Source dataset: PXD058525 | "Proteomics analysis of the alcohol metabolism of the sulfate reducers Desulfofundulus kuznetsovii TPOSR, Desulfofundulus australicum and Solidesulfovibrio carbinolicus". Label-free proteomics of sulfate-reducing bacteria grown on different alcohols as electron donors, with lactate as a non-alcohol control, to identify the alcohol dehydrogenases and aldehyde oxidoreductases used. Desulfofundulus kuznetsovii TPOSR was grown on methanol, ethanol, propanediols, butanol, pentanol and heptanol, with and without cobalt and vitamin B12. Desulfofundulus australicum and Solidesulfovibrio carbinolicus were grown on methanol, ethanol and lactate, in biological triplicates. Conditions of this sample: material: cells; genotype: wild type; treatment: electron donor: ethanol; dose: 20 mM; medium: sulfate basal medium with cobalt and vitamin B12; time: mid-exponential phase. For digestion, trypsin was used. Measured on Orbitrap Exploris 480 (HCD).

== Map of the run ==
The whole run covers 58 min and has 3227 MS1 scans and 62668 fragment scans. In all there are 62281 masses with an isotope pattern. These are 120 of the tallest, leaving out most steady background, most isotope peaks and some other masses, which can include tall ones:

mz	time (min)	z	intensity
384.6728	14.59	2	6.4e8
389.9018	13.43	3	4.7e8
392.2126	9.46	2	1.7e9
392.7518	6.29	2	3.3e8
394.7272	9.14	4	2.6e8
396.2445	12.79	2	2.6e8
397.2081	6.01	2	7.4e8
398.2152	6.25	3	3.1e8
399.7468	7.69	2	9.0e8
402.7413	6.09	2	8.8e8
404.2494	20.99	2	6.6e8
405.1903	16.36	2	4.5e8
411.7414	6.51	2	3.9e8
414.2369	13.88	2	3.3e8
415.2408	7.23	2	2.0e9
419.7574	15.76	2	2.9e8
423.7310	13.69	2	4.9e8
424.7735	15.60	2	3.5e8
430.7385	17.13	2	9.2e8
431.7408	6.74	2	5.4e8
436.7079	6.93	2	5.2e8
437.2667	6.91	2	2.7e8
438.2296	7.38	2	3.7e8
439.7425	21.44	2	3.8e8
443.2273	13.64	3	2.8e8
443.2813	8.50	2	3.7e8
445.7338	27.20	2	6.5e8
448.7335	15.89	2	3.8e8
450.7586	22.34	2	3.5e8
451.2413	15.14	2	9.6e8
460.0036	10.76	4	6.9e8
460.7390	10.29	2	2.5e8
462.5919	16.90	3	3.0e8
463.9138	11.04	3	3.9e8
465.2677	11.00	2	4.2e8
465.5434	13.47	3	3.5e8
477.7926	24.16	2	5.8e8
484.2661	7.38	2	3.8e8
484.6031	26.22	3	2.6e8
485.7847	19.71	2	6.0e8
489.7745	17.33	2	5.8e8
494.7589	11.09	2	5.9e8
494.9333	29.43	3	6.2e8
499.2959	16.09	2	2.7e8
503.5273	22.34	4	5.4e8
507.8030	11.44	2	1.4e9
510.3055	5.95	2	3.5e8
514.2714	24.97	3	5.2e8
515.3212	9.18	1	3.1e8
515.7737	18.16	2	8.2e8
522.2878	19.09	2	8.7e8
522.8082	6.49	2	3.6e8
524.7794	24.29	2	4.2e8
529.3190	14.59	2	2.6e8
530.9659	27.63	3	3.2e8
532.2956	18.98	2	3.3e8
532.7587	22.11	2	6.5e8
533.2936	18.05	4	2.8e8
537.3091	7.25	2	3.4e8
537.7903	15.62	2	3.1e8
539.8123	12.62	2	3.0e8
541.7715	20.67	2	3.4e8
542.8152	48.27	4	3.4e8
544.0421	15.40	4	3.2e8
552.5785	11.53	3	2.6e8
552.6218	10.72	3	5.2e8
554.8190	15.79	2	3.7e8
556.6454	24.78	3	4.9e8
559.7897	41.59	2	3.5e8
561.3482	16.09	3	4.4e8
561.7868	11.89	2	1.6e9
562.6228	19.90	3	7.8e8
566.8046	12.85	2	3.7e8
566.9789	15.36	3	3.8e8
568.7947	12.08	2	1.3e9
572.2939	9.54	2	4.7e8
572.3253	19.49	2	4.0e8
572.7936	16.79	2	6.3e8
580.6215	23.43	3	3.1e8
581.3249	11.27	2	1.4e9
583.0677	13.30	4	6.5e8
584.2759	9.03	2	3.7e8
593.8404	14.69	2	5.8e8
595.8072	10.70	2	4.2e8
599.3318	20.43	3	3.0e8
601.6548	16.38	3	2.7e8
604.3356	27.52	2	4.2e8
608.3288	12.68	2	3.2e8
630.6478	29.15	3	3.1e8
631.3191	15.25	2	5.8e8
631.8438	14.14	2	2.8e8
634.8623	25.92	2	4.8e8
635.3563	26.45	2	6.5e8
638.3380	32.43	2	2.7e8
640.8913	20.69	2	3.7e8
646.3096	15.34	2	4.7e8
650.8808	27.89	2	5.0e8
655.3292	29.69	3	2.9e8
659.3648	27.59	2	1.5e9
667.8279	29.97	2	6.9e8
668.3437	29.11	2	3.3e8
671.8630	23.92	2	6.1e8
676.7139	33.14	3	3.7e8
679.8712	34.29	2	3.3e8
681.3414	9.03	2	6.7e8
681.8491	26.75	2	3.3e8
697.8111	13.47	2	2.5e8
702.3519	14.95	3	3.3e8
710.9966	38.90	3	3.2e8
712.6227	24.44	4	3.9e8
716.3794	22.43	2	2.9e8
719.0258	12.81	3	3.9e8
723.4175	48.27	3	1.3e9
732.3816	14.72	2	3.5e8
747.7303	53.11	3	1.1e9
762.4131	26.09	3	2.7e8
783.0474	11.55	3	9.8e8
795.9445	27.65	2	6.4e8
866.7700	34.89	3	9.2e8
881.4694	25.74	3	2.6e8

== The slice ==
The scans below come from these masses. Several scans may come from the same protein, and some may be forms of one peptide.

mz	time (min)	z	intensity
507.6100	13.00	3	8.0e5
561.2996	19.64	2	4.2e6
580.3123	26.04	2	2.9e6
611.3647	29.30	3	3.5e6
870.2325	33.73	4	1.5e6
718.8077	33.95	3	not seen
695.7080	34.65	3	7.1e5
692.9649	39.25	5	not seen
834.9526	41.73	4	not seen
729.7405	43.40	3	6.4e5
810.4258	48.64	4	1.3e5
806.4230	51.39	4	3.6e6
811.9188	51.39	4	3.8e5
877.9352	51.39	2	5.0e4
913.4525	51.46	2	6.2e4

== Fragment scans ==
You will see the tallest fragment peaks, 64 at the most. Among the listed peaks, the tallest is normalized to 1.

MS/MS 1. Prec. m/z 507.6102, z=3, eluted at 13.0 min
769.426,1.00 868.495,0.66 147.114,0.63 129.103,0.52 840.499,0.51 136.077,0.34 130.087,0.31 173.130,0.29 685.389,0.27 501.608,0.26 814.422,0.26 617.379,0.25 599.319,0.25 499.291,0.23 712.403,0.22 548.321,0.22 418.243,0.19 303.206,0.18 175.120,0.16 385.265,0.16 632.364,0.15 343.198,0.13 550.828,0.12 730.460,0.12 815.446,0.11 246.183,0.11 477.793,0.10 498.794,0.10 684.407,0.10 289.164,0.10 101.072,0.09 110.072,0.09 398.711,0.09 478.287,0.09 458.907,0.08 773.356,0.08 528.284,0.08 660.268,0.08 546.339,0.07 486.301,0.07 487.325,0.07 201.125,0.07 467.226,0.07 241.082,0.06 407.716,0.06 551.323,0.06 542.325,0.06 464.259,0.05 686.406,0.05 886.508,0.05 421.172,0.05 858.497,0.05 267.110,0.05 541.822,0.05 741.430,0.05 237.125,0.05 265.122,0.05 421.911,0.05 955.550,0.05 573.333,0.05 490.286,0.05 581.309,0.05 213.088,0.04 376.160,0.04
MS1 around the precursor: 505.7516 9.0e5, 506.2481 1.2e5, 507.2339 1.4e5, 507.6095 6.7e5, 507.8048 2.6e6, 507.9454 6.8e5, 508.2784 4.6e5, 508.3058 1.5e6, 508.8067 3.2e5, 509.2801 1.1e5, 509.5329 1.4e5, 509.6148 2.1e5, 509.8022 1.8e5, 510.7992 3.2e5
Labelled peaks:
a1	101.072
y1-H2O	129.103
y1-NH3	130.087
imm(Y)	136.077
y1	147.114
b2-NH3	241.082
y3	418.243
b3	421.172
y10^3	421.911
y8-NH3^2	477.793
p-H2O^3	501.608
y9-H2O^2	541.822
y9-H2O^2 isotope	542.325
y4	546.339
y9^2	550.828
y5	617.379
y10^2	632.364
b5-H2O	660.268
y6	730.460
b6-H2O	773.356
Call: QEYEQLIAKN[+0.9840]RK
Confidence: 99%
Protein: Keratin, type I cytoskeletal 9 (KRT9, P35527, Homo sapiens) (or a close relative), a common contaminant

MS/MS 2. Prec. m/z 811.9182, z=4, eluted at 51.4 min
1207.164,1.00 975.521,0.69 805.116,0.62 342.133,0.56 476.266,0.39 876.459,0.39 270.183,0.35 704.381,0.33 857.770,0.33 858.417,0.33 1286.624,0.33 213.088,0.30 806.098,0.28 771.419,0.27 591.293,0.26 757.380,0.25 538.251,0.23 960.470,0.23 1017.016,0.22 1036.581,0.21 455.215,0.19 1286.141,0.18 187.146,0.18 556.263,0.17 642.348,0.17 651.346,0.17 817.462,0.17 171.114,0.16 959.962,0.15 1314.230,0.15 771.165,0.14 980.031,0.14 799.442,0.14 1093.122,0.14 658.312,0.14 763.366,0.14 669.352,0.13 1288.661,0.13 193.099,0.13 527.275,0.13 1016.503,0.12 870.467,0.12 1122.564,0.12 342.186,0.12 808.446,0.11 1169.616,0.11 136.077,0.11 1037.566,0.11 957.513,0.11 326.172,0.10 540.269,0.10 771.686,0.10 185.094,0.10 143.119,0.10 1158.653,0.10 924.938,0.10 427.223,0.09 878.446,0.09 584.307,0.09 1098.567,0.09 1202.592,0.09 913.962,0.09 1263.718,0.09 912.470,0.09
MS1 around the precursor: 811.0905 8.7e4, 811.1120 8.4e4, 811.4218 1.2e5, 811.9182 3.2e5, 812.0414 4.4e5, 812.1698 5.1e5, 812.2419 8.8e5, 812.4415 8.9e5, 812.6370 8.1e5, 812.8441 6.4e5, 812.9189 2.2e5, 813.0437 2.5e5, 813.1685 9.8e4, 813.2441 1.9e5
Labelled peaks:
imm(Y)	136.077
a2	143.119
b2	171.114
b3	270.183
y8-NH3^2	427.223
y5	527.275
y6	658.312
y7	757.380
y24^3	857.770
y8	870.467
y10	1098.567
b11	1122.564
y11	1169.616
y24^2	1286.141
Call: GLVLAGYPAEEILAAAEEQQADLIVMGTHGR plus a sodium ion in place of a proton (+21.982 Da), site not determined
Confidence: 40%
Other contenders: another sequence or form (60%)
Protein: Universal stress protein (C3Y92_03015, A0A4P6HIB7, Solidesulfovibrio carbinolicus), if the peptide is right

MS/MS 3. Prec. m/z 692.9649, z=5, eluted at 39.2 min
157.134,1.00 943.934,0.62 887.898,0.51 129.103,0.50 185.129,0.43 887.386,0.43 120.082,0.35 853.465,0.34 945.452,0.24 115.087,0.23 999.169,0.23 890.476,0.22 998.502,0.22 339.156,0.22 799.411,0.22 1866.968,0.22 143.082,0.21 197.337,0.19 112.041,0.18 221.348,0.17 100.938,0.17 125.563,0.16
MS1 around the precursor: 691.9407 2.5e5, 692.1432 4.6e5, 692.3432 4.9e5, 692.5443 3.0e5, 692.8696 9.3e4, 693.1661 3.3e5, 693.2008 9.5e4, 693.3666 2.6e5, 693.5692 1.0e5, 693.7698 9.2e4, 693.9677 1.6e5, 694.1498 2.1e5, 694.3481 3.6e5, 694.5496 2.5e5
Labelled peaks: none
Call: no confident match

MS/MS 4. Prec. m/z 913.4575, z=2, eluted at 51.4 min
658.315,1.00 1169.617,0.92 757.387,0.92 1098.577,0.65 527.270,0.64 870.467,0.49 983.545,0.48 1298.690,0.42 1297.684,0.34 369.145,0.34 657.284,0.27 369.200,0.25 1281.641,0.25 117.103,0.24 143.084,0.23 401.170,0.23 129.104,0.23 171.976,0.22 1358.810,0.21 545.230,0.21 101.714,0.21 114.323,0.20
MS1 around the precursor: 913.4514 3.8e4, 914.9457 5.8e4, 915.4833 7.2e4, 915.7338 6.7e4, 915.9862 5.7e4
Labelled peaks:
b2	143.084
y3	369.200
b4	401.170
y5	527.270
b6	657.284
y6	658.315
y7	757.387
y8	870.467
y9	983.545
y10	1098.577
y11	1169.617
b12-H2O	1281.641
y12	1297.684
y12 isotope	1298.690
Call: AAEEQQADLIVMGTHGR
Confidence: 99%
Protein: Universal stress protein (C3Y92_03015, A0A4P6HIB7, Solidesulfovibrio carbinolicus)

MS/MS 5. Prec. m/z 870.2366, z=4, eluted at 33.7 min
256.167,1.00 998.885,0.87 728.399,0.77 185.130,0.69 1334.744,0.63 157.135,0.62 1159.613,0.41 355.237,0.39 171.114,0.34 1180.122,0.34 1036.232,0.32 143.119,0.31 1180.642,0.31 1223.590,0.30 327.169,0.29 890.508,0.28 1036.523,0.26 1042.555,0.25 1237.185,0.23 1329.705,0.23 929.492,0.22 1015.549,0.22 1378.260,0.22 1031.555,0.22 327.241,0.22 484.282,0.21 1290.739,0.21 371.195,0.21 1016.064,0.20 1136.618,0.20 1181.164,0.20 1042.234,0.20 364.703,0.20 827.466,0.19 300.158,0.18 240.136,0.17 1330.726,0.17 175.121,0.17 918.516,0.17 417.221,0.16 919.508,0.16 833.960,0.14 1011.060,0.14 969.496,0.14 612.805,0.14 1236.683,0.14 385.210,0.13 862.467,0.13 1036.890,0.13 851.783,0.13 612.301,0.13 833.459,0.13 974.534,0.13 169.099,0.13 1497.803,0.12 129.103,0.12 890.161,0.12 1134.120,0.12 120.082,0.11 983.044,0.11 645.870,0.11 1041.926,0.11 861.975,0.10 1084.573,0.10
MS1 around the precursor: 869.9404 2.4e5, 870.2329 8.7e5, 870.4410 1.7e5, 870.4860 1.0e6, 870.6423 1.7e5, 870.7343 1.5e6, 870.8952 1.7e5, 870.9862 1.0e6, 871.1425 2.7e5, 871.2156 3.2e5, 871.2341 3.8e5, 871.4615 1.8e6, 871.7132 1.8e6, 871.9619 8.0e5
Labelled peaks:
imm(F)	120.082
AV-CO internal	143.119
a2	157.135
PA internal	169.099
AV internal	171.114
y1	175.121
b2	185.130
PAA internal	240.136
b3	256.167
AVE internal	300.158
PAAS internal	327.169
a4	327.241
b4	355.237
y6^2	364.703
b5	484.282
y6	728.399
y7	827.466
y27^3	890.161
y18-H2O^2	929.492
y8	974.534
y31^3	998.885
b22^2	1011.060
y20^2	1015.549
y9	1031.555
y10-H2O	1084.573
y23^2	1136.618
y11	1159.613
y24^2	1180.122
y25^2	1236.683
y25^2 isotope	1237.185
y13	1329.705
y27^2	1334.744
y28^2	1378.260
y31^2	1497.803
Call: AIAVEPAASPVLSGGKPGPHAIQGIGAGFVPEVLDR
Confidence: 99%
Protein: Cysteine synthase (cysK, A0A4P6HJ67, Solidesulfovibrio carbinolicus)

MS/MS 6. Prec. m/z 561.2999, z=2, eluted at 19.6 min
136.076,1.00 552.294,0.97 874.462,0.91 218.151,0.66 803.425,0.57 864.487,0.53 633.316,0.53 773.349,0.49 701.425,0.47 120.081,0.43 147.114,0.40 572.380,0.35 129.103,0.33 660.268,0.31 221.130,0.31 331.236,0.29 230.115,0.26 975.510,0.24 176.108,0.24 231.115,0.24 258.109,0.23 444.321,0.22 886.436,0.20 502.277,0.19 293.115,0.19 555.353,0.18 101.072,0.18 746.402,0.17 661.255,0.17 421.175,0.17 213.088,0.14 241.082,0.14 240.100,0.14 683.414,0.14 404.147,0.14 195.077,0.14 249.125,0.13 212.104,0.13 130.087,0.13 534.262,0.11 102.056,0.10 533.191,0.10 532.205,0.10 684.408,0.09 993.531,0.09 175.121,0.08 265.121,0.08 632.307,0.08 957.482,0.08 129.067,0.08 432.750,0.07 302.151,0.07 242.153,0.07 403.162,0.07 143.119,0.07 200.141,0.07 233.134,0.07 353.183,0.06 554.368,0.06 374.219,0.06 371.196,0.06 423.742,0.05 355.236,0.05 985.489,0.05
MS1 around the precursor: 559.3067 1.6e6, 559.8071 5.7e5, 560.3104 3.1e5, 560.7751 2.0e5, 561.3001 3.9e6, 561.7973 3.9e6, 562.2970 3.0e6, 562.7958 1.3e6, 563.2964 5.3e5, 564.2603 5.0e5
Relative to scan 1, this peptide measures about 399.22 Da lighter. Recurring here: scan 1's b3 and y1. Shifted by that mass, divided by the ion's charge: scan 1's y5 to 218.151 (y2 here), y6 to 331.236 (y3 here), y10^2 to 432.750 (y7^2 here).
Labelled peaks:
a1	101.072
imm(E)	102.056
y1-H2O	129.103
y1-NH3	130.087
imm(Y)	136.076
y1	147.114
y2-H2O	200.141
y2	218.151
a2	230.115
b2-H2O	240.100
b2-NH3	241.082
QL internal	242.153
b2	258.109
EY-CO internal	265.121
EY internal	293.115
y3	331.236
EQL-H2O internal	353.183
QLI internal	355.236
EQL internal	371.196
b3-H2O	403.162
b3-NH3	404.147
b3	421.175
y7-H2O^2	423.742
y7^2	432.750
y4	444.321
b4-H2O	532.205
b4-NH3	533.191
YEQL internal	534.262
p-H2O^2	552.294
y5-NH3	555.353
y5	572.380
b5-H2O	660.268
b5-NH3	661.255
y6-H2O	683.414
y6	701.425
b6-H2O	773.349
y7	864.487
b7-H2O	886.436
b8-H2O	957.482
y8	993.531
Call: QEYEQLIAK
Confidence: 99%
Protein: Keratin, type I cytoskeletal 9 (KRT9, P35527, Homo sapiens) (or a close relative), a common contaminant

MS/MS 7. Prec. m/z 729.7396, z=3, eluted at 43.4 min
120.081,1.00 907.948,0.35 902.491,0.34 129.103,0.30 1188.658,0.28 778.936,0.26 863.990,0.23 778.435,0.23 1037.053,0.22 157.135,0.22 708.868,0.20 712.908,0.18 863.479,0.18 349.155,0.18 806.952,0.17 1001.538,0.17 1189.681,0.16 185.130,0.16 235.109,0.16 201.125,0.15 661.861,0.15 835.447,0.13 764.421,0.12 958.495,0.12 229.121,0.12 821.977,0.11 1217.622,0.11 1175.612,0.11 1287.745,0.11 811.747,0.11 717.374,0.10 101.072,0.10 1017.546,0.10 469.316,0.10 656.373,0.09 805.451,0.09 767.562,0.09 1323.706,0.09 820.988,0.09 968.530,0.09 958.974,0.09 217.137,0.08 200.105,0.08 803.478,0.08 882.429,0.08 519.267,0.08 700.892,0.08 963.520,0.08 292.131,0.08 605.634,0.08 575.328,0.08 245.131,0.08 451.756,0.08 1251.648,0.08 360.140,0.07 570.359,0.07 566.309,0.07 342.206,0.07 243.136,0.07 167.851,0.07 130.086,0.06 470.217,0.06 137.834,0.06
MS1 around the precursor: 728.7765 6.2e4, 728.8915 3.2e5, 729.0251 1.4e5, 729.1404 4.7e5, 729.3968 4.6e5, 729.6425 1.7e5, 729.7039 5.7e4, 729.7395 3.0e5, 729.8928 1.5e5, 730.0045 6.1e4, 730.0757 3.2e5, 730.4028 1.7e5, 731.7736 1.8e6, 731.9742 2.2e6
Labelled peaks:
a2	157.135
b2	185.130
ELV internal	342.206
y7^2	451.756
y4	575.328
y6	805.451
y14^2	821.977
b8-NH3	882.429
y7	902.491
y17^2	1001.538
y18^2	1037.053
y10	1188.658
y11	1287.745
Call: IANNMLELVGKTPMVWLTR with an M+1 precursor
Confidence: 90%
Protein: Cysteine synthase (cysK, A0A4P6HJ67, Solidesulfovibrio carbinolicus)

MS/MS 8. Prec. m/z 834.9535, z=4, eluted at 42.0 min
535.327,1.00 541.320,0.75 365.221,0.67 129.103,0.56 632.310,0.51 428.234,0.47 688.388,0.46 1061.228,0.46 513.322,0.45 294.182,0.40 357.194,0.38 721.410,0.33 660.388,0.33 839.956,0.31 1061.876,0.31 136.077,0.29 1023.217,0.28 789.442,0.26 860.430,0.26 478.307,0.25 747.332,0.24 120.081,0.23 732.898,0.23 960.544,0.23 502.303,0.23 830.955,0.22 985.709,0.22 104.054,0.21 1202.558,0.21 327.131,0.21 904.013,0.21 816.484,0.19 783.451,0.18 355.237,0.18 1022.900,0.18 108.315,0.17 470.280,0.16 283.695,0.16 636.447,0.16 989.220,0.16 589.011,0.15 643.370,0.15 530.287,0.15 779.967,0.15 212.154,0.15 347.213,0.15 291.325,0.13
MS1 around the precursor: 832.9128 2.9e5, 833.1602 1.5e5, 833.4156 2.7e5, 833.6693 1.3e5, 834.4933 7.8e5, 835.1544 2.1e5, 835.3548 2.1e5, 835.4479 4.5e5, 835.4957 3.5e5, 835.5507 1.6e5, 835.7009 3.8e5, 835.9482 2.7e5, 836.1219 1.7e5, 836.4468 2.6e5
Labelled peaks: none
Call: unassigned

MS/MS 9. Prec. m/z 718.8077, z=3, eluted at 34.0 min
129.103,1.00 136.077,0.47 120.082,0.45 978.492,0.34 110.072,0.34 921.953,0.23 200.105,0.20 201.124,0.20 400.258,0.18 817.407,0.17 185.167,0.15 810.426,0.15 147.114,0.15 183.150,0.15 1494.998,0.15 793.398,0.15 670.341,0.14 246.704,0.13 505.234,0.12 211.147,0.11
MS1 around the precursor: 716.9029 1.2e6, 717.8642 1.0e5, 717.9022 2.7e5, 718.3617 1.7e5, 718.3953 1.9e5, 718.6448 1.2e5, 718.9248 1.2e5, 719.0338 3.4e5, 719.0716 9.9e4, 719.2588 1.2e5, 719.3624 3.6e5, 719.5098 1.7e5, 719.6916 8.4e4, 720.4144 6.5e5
Labelled peaks: none
Call: unknown

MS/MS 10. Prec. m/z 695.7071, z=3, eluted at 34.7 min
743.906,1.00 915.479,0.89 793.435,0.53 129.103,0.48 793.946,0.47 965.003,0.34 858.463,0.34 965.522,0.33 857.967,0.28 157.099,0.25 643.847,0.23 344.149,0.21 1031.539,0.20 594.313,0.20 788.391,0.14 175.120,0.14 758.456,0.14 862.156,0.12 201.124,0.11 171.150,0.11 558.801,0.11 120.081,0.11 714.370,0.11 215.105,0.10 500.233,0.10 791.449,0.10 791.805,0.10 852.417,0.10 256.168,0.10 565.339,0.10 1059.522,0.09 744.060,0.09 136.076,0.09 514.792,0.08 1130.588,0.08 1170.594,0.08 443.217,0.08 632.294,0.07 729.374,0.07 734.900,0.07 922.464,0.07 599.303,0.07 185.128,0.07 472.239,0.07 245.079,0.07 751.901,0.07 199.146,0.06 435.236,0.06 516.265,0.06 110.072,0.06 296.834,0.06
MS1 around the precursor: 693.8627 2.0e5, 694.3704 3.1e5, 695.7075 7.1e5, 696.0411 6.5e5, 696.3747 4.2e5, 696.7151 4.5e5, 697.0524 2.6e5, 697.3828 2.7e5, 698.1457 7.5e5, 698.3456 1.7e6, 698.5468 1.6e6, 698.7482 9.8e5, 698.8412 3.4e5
Labelled peaks:
a2	129.103
b2	157.099
VV-CO internal	171.150
y1	175.120
AL internal	185.128
VV internal	199.146
VT internal	201.124
VD internal	215.105
DE internal	245.079
b3	256.168
VDE internal	344.149
VVDE internal	443.217
a5	472.239
b5	500.233
y10^2	558.801
y11^2	594.313
b6	599.303
y12^2	643.847
y14-H2O^2	734.900
y14^2	743.906
y7	758.456
y15^2	793.435
y16^2	857.967
y16^2 isotope	858.463
y17^2	915.479
y18^2	965.003
y11-NH3	1170.594
Call: GVVDEVVTVANEDALATARR
Confidence: 99%
Protein: Cysteine synthase (cysK, A0A4P6HJ67, Solidesulfovibrio carbinolicus)

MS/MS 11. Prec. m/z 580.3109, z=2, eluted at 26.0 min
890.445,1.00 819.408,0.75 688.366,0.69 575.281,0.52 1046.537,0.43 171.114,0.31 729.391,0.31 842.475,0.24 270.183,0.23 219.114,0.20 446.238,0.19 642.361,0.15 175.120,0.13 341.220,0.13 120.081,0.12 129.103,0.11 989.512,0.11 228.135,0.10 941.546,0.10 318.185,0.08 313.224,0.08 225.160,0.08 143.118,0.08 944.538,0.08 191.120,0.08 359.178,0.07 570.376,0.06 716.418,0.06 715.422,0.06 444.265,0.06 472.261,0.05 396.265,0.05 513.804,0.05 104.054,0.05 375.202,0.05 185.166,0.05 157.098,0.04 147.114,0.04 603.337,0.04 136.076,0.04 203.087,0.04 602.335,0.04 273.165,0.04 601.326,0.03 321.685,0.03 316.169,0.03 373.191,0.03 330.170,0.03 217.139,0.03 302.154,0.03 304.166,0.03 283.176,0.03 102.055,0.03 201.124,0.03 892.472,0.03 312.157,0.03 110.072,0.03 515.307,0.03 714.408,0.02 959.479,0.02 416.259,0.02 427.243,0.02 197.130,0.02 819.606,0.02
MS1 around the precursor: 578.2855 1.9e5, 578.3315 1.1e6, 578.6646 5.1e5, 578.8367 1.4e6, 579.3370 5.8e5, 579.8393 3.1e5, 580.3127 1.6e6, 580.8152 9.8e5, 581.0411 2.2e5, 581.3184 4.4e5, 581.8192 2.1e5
Labelled peaks:
imm(E)	102.055
imm(M)	104.054
GV-CO internal	129.103
a2	143.118
GV internal	157.098
b2	171.114
y1	175.120
AM internal	203.087
GVA internal	228.135
b3	270.183
VAM internal	302.154
y2	304.166
a4	313.224
AMI internal	316.169
b4	341.220
GVAM internal	359.178
y3	375.202
a5	444.265
y4	446.238
b5	472.261
y5	575.281
y6	688.366
y7	819.408
y8	890.445
y9	989.512
y10	1046.537
Call: IGVAMIEAAER
Confidence: 90%
Protein: Cysteine synthase (cysK, A0A4P6HJ67, Solidesulfovibrio carbinolicus)

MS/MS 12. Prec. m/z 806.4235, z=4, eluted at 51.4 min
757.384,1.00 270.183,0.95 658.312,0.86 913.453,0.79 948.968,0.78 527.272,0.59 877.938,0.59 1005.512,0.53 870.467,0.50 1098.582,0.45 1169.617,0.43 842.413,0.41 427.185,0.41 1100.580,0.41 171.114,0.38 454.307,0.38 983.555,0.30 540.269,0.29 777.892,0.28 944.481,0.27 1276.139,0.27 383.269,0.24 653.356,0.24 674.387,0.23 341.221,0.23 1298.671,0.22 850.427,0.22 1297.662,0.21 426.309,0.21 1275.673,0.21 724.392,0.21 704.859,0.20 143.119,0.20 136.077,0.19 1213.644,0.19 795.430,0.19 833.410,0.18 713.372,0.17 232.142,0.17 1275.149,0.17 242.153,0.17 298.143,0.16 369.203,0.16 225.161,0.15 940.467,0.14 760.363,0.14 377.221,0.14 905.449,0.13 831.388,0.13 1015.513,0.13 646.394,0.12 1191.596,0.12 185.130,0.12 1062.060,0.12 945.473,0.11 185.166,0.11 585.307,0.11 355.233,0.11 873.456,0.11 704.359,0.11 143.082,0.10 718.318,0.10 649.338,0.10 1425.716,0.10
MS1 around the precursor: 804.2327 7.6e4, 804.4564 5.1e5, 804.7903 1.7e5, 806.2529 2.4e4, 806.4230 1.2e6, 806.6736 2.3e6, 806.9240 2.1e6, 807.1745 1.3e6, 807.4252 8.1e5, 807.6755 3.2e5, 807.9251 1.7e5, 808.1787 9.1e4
Relative to scan 4, this peptide measures about 1396.76 Da heavier. The peaks in common include scan 4's y5, y6, y7, y8, y9, y10, y11 and y12.
Labelled peaks:
imm(Y)	136.077
AA internal	143.082
a2	143.119
b2	171.114
LA internal	185.130
y2	232.142
LAG internal	242.153
b3	270.183
PAE internal	298.143
VLAG internal	341.221
y3	369.203
b4	383.269
a5	426.309
PAEE internal	427.185
b5	454.307
y5	527.272
PAEEI internal	540.269
y11^2	585.307
a7	646.394
y12^2	649.338
PAEEIL internal	653.356
y6	658.312
b7	674.387
y13-H2O^2	704.359
y13-NH3^2	704.859
y13^2	713.372
y7	757.384
y14^2	777.892
y15-H2O^2	833.410
y15^2	842.413
y24^3	850.427
y8	870.467
y16^2	877.938
y17^2	913.453
y18-NH3^2	940.467
y18^2	948.968
y9	983.555
y19^2	1005.512
y20^2	1062.060
y10	1098.582
b11	1100.580
y11	1169.617
b12	1213.644
y24^2	1275.149
y12	1297.662
y12 isotope	1298.671
y13	1425.716
Call: GLVLAGYPAEEILAAAEEQQADLIVMGTHGR
Confidence: 99%
Protein: Universal stress protein (C3Y92_03015, A0A4P6HIB7, Solidesulfovibrio carbinolicus)

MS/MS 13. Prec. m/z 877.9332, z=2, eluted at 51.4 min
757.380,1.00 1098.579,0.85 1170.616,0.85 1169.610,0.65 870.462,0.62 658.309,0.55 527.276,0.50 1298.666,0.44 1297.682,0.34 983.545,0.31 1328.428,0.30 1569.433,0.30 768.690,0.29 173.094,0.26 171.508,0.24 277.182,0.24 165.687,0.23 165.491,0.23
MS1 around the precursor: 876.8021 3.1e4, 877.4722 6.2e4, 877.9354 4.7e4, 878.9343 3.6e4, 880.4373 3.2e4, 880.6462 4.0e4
Against scan 4, this peptide measures about 71.05 Da lighter. Recurring here: that scan's y5, y6, y7, y8, y9, y10, y11 and y12.
Labelled peaks:
a2	173.094
y5	527.276
y6	658.309
y7	757.380
y8	870.462
y9	983.545
y10	1098.579
y11	1169.610
y11 isotope	1170.616
y12	1297.682
Call: AEEQQADLIVMGTHGR
Confidence: 99%
Protein: Universal stress protein (C3Y92_03015, A0A4P6HIB7, Solidesulfovibrio carbinolicus)

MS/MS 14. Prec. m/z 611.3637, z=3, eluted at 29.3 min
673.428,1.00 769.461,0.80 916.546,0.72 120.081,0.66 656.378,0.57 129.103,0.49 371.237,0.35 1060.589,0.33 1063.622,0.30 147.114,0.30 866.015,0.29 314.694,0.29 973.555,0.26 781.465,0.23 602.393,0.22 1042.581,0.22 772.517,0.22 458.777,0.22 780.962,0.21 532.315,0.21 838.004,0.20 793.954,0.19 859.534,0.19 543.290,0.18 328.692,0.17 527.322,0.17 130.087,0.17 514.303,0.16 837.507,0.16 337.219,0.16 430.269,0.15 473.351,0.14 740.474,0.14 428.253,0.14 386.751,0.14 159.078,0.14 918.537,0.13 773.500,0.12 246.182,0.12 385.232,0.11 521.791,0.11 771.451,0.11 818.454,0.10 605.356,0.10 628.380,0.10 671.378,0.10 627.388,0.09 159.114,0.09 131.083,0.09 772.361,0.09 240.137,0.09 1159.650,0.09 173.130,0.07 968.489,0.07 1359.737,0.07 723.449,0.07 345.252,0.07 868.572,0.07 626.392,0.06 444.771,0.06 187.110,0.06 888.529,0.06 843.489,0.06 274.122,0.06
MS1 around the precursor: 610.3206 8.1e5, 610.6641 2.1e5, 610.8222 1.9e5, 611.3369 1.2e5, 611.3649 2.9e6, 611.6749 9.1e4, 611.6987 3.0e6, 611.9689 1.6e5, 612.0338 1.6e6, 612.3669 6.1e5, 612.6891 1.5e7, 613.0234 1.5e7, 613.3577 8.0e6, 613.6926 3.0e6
Labelled peaks:
imm(F)	120.081
y1-H2O	129.103
y1-NH3	130.087
a2	131.083
y1	147.114
b2	159.078
SV-CO internal	159.114
y3^2	173.130
SV internal	187.110
y2	246.182
b6^2	328.692
y6^2	337.219
y3	345.252
b7^2	385.232
y7^2	386.751
VAEK internal	428.253
y8^2	430.269
y9^2	458.777
y4	473.351
b10-H2O^2	521.791
y10^2	532.315
b5	543.290
y5	602.393
p-H2O^3	605.356
a6	628.380
b6	656.378
y6	673.428
y13^2	723.449
b7	769.461
y14^2	780.962
y14^2 isotope	781.465
b15^2	793.954
y15^2	837.507
y15^2 isotope	838.004
b16^2	843.489
y8	859.534
y16^2	866.015
y9	916.546
b9	973.555
b10-H2O	1042.581
b10	1060.589
y10	1063.622
b11	1159.650
b13	1359.737
Call: TGIDRIIFGSVAEKVVK
Confidence: 99%
Protein: Universal stress protein (C3Y92_03015, A0A4P6HIB7, Solidesulfovibrio carbinolicus)

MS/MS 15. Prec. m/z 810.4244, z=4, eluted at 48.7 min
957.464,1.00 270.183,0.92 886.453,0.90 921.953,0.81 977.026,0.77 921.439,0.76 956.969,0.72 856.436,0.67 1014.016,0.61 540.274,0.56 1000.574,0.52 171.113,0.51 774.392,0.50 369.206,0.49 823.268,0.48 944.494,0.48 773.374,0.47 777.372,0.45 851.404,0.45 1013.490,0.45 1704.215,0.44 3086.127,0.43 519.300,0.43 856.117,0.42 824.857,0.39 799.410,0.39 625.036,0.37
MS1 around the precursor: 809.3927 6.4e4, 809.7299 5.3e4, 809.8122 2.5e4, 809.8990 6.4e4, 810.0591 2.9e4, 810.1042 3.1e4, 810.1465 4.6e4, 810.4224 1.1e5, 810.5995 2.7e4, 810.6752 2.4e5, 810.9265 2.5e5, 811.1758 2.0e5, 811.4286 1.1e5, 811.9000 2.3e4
Against scan 12, this peptide measures about 16.00 Da heavier. Recurring here: that scan's b2, b3 and y3. Shifted by that mass, divided by the ion's charge: scan 12's y7 to 773.374, y8 to 886.453, y17^2 to 921.439, y18^2 to 956.969.
Labelled peaks:
b2	171.113
b3	270.183
y3	369.206
y7	773.374
y14-NH3^2	777.372
y8	886.453
y17^2	921.439
y18^2	956.969
y18^2 isotope	957.464
y19^2	1013.490
Call: GLVLAGYPAEEILAAAEEQQADLIVM[+15.9949]GTHGR
Confidence: 90%
Protein: Universal stress protein (C3Y92_03015, A0A4P6HIB7, Solidesulfovibrio carbinolicus)

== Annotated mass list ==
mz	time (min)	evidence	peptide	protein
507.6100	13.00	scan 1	QEYEQLIAKN[+0.9840]RK	KRT9 of Homo sapiens (or a close relative), a contaminant
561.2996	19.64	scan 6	QEYEQLIAK	KRT9 of Homo sapiens (or a close relative), a contaminant
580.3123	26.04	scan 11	IGVAMIEAAER	cysK
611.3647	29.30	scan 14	TGIDRIIFGSVAEKVVK	Universal stress protein (A0A4P6HIB7)
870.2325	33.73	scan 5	AIAVEPAASPVLSGGKPGPHAIQGIGAGFVPEVLDR	cysK
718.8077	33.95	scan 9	unassigned	-
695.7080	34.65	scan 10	GVVDEVVTVANEDALATARR	cysK
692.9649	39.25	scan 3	unassigned	-
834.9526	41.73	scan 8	unassigned	-
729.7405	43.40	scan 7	IANNMLELVGKTPMVWLTR with an M+1 precursor	cysK
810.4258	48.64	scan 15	GLVLAGYPAEEILAAAEEQQADLIVM[+15.9949]GTHGR	Universal stress protein (A0A4P6HIB7)
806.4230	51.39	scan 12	GLVLAGYPAEEILAAAEEQQADLIVMGTHGR	Universal stress protein (A0A4P6HIB7)
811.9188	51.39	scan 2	GLVLAGYPAEEILAAAEEQQADLIVMGTHGR with a sodium ion in place of a proton (+21.982 Da); the site is not settled (only a guess)	Universal stress protein (A0A4P6HIB7), if the peptide is right
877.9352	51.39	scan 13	AEEQQADLIVMGTHGR	Universal stress protein (A0A4P6HIB7)
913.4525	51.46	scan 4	AAEEQQADLIVMGTHGR	Universal stress protein (A0A4P6HIB7)

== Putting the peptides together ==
- Scans 1 and 6: 2 peptides of Keratin, type I cytoskeletal 9 (KRT9, P35527, Homo sapiens), a common contaminant. These scans cover residues 328-339 of its 623 residues.
- Scans 4, 12, 13, 14 and 15: 4 peptides of Universal stress protein (C3Y92_03015, A0A4P6HIB7, Solidesulfovibrio carbinolicus). These scans cover residues 87-134 of its 149 residues. Scan 2 may belong here too.
- Scans 5, 7, 10 and 11: 4 peptides of Cysteine synthase (cysK, A0A4P6HJ67, Solidesulfovibrio carbinolicus). These scans cover residues 3-21, 47-57 and 199-254 of its 309 residues.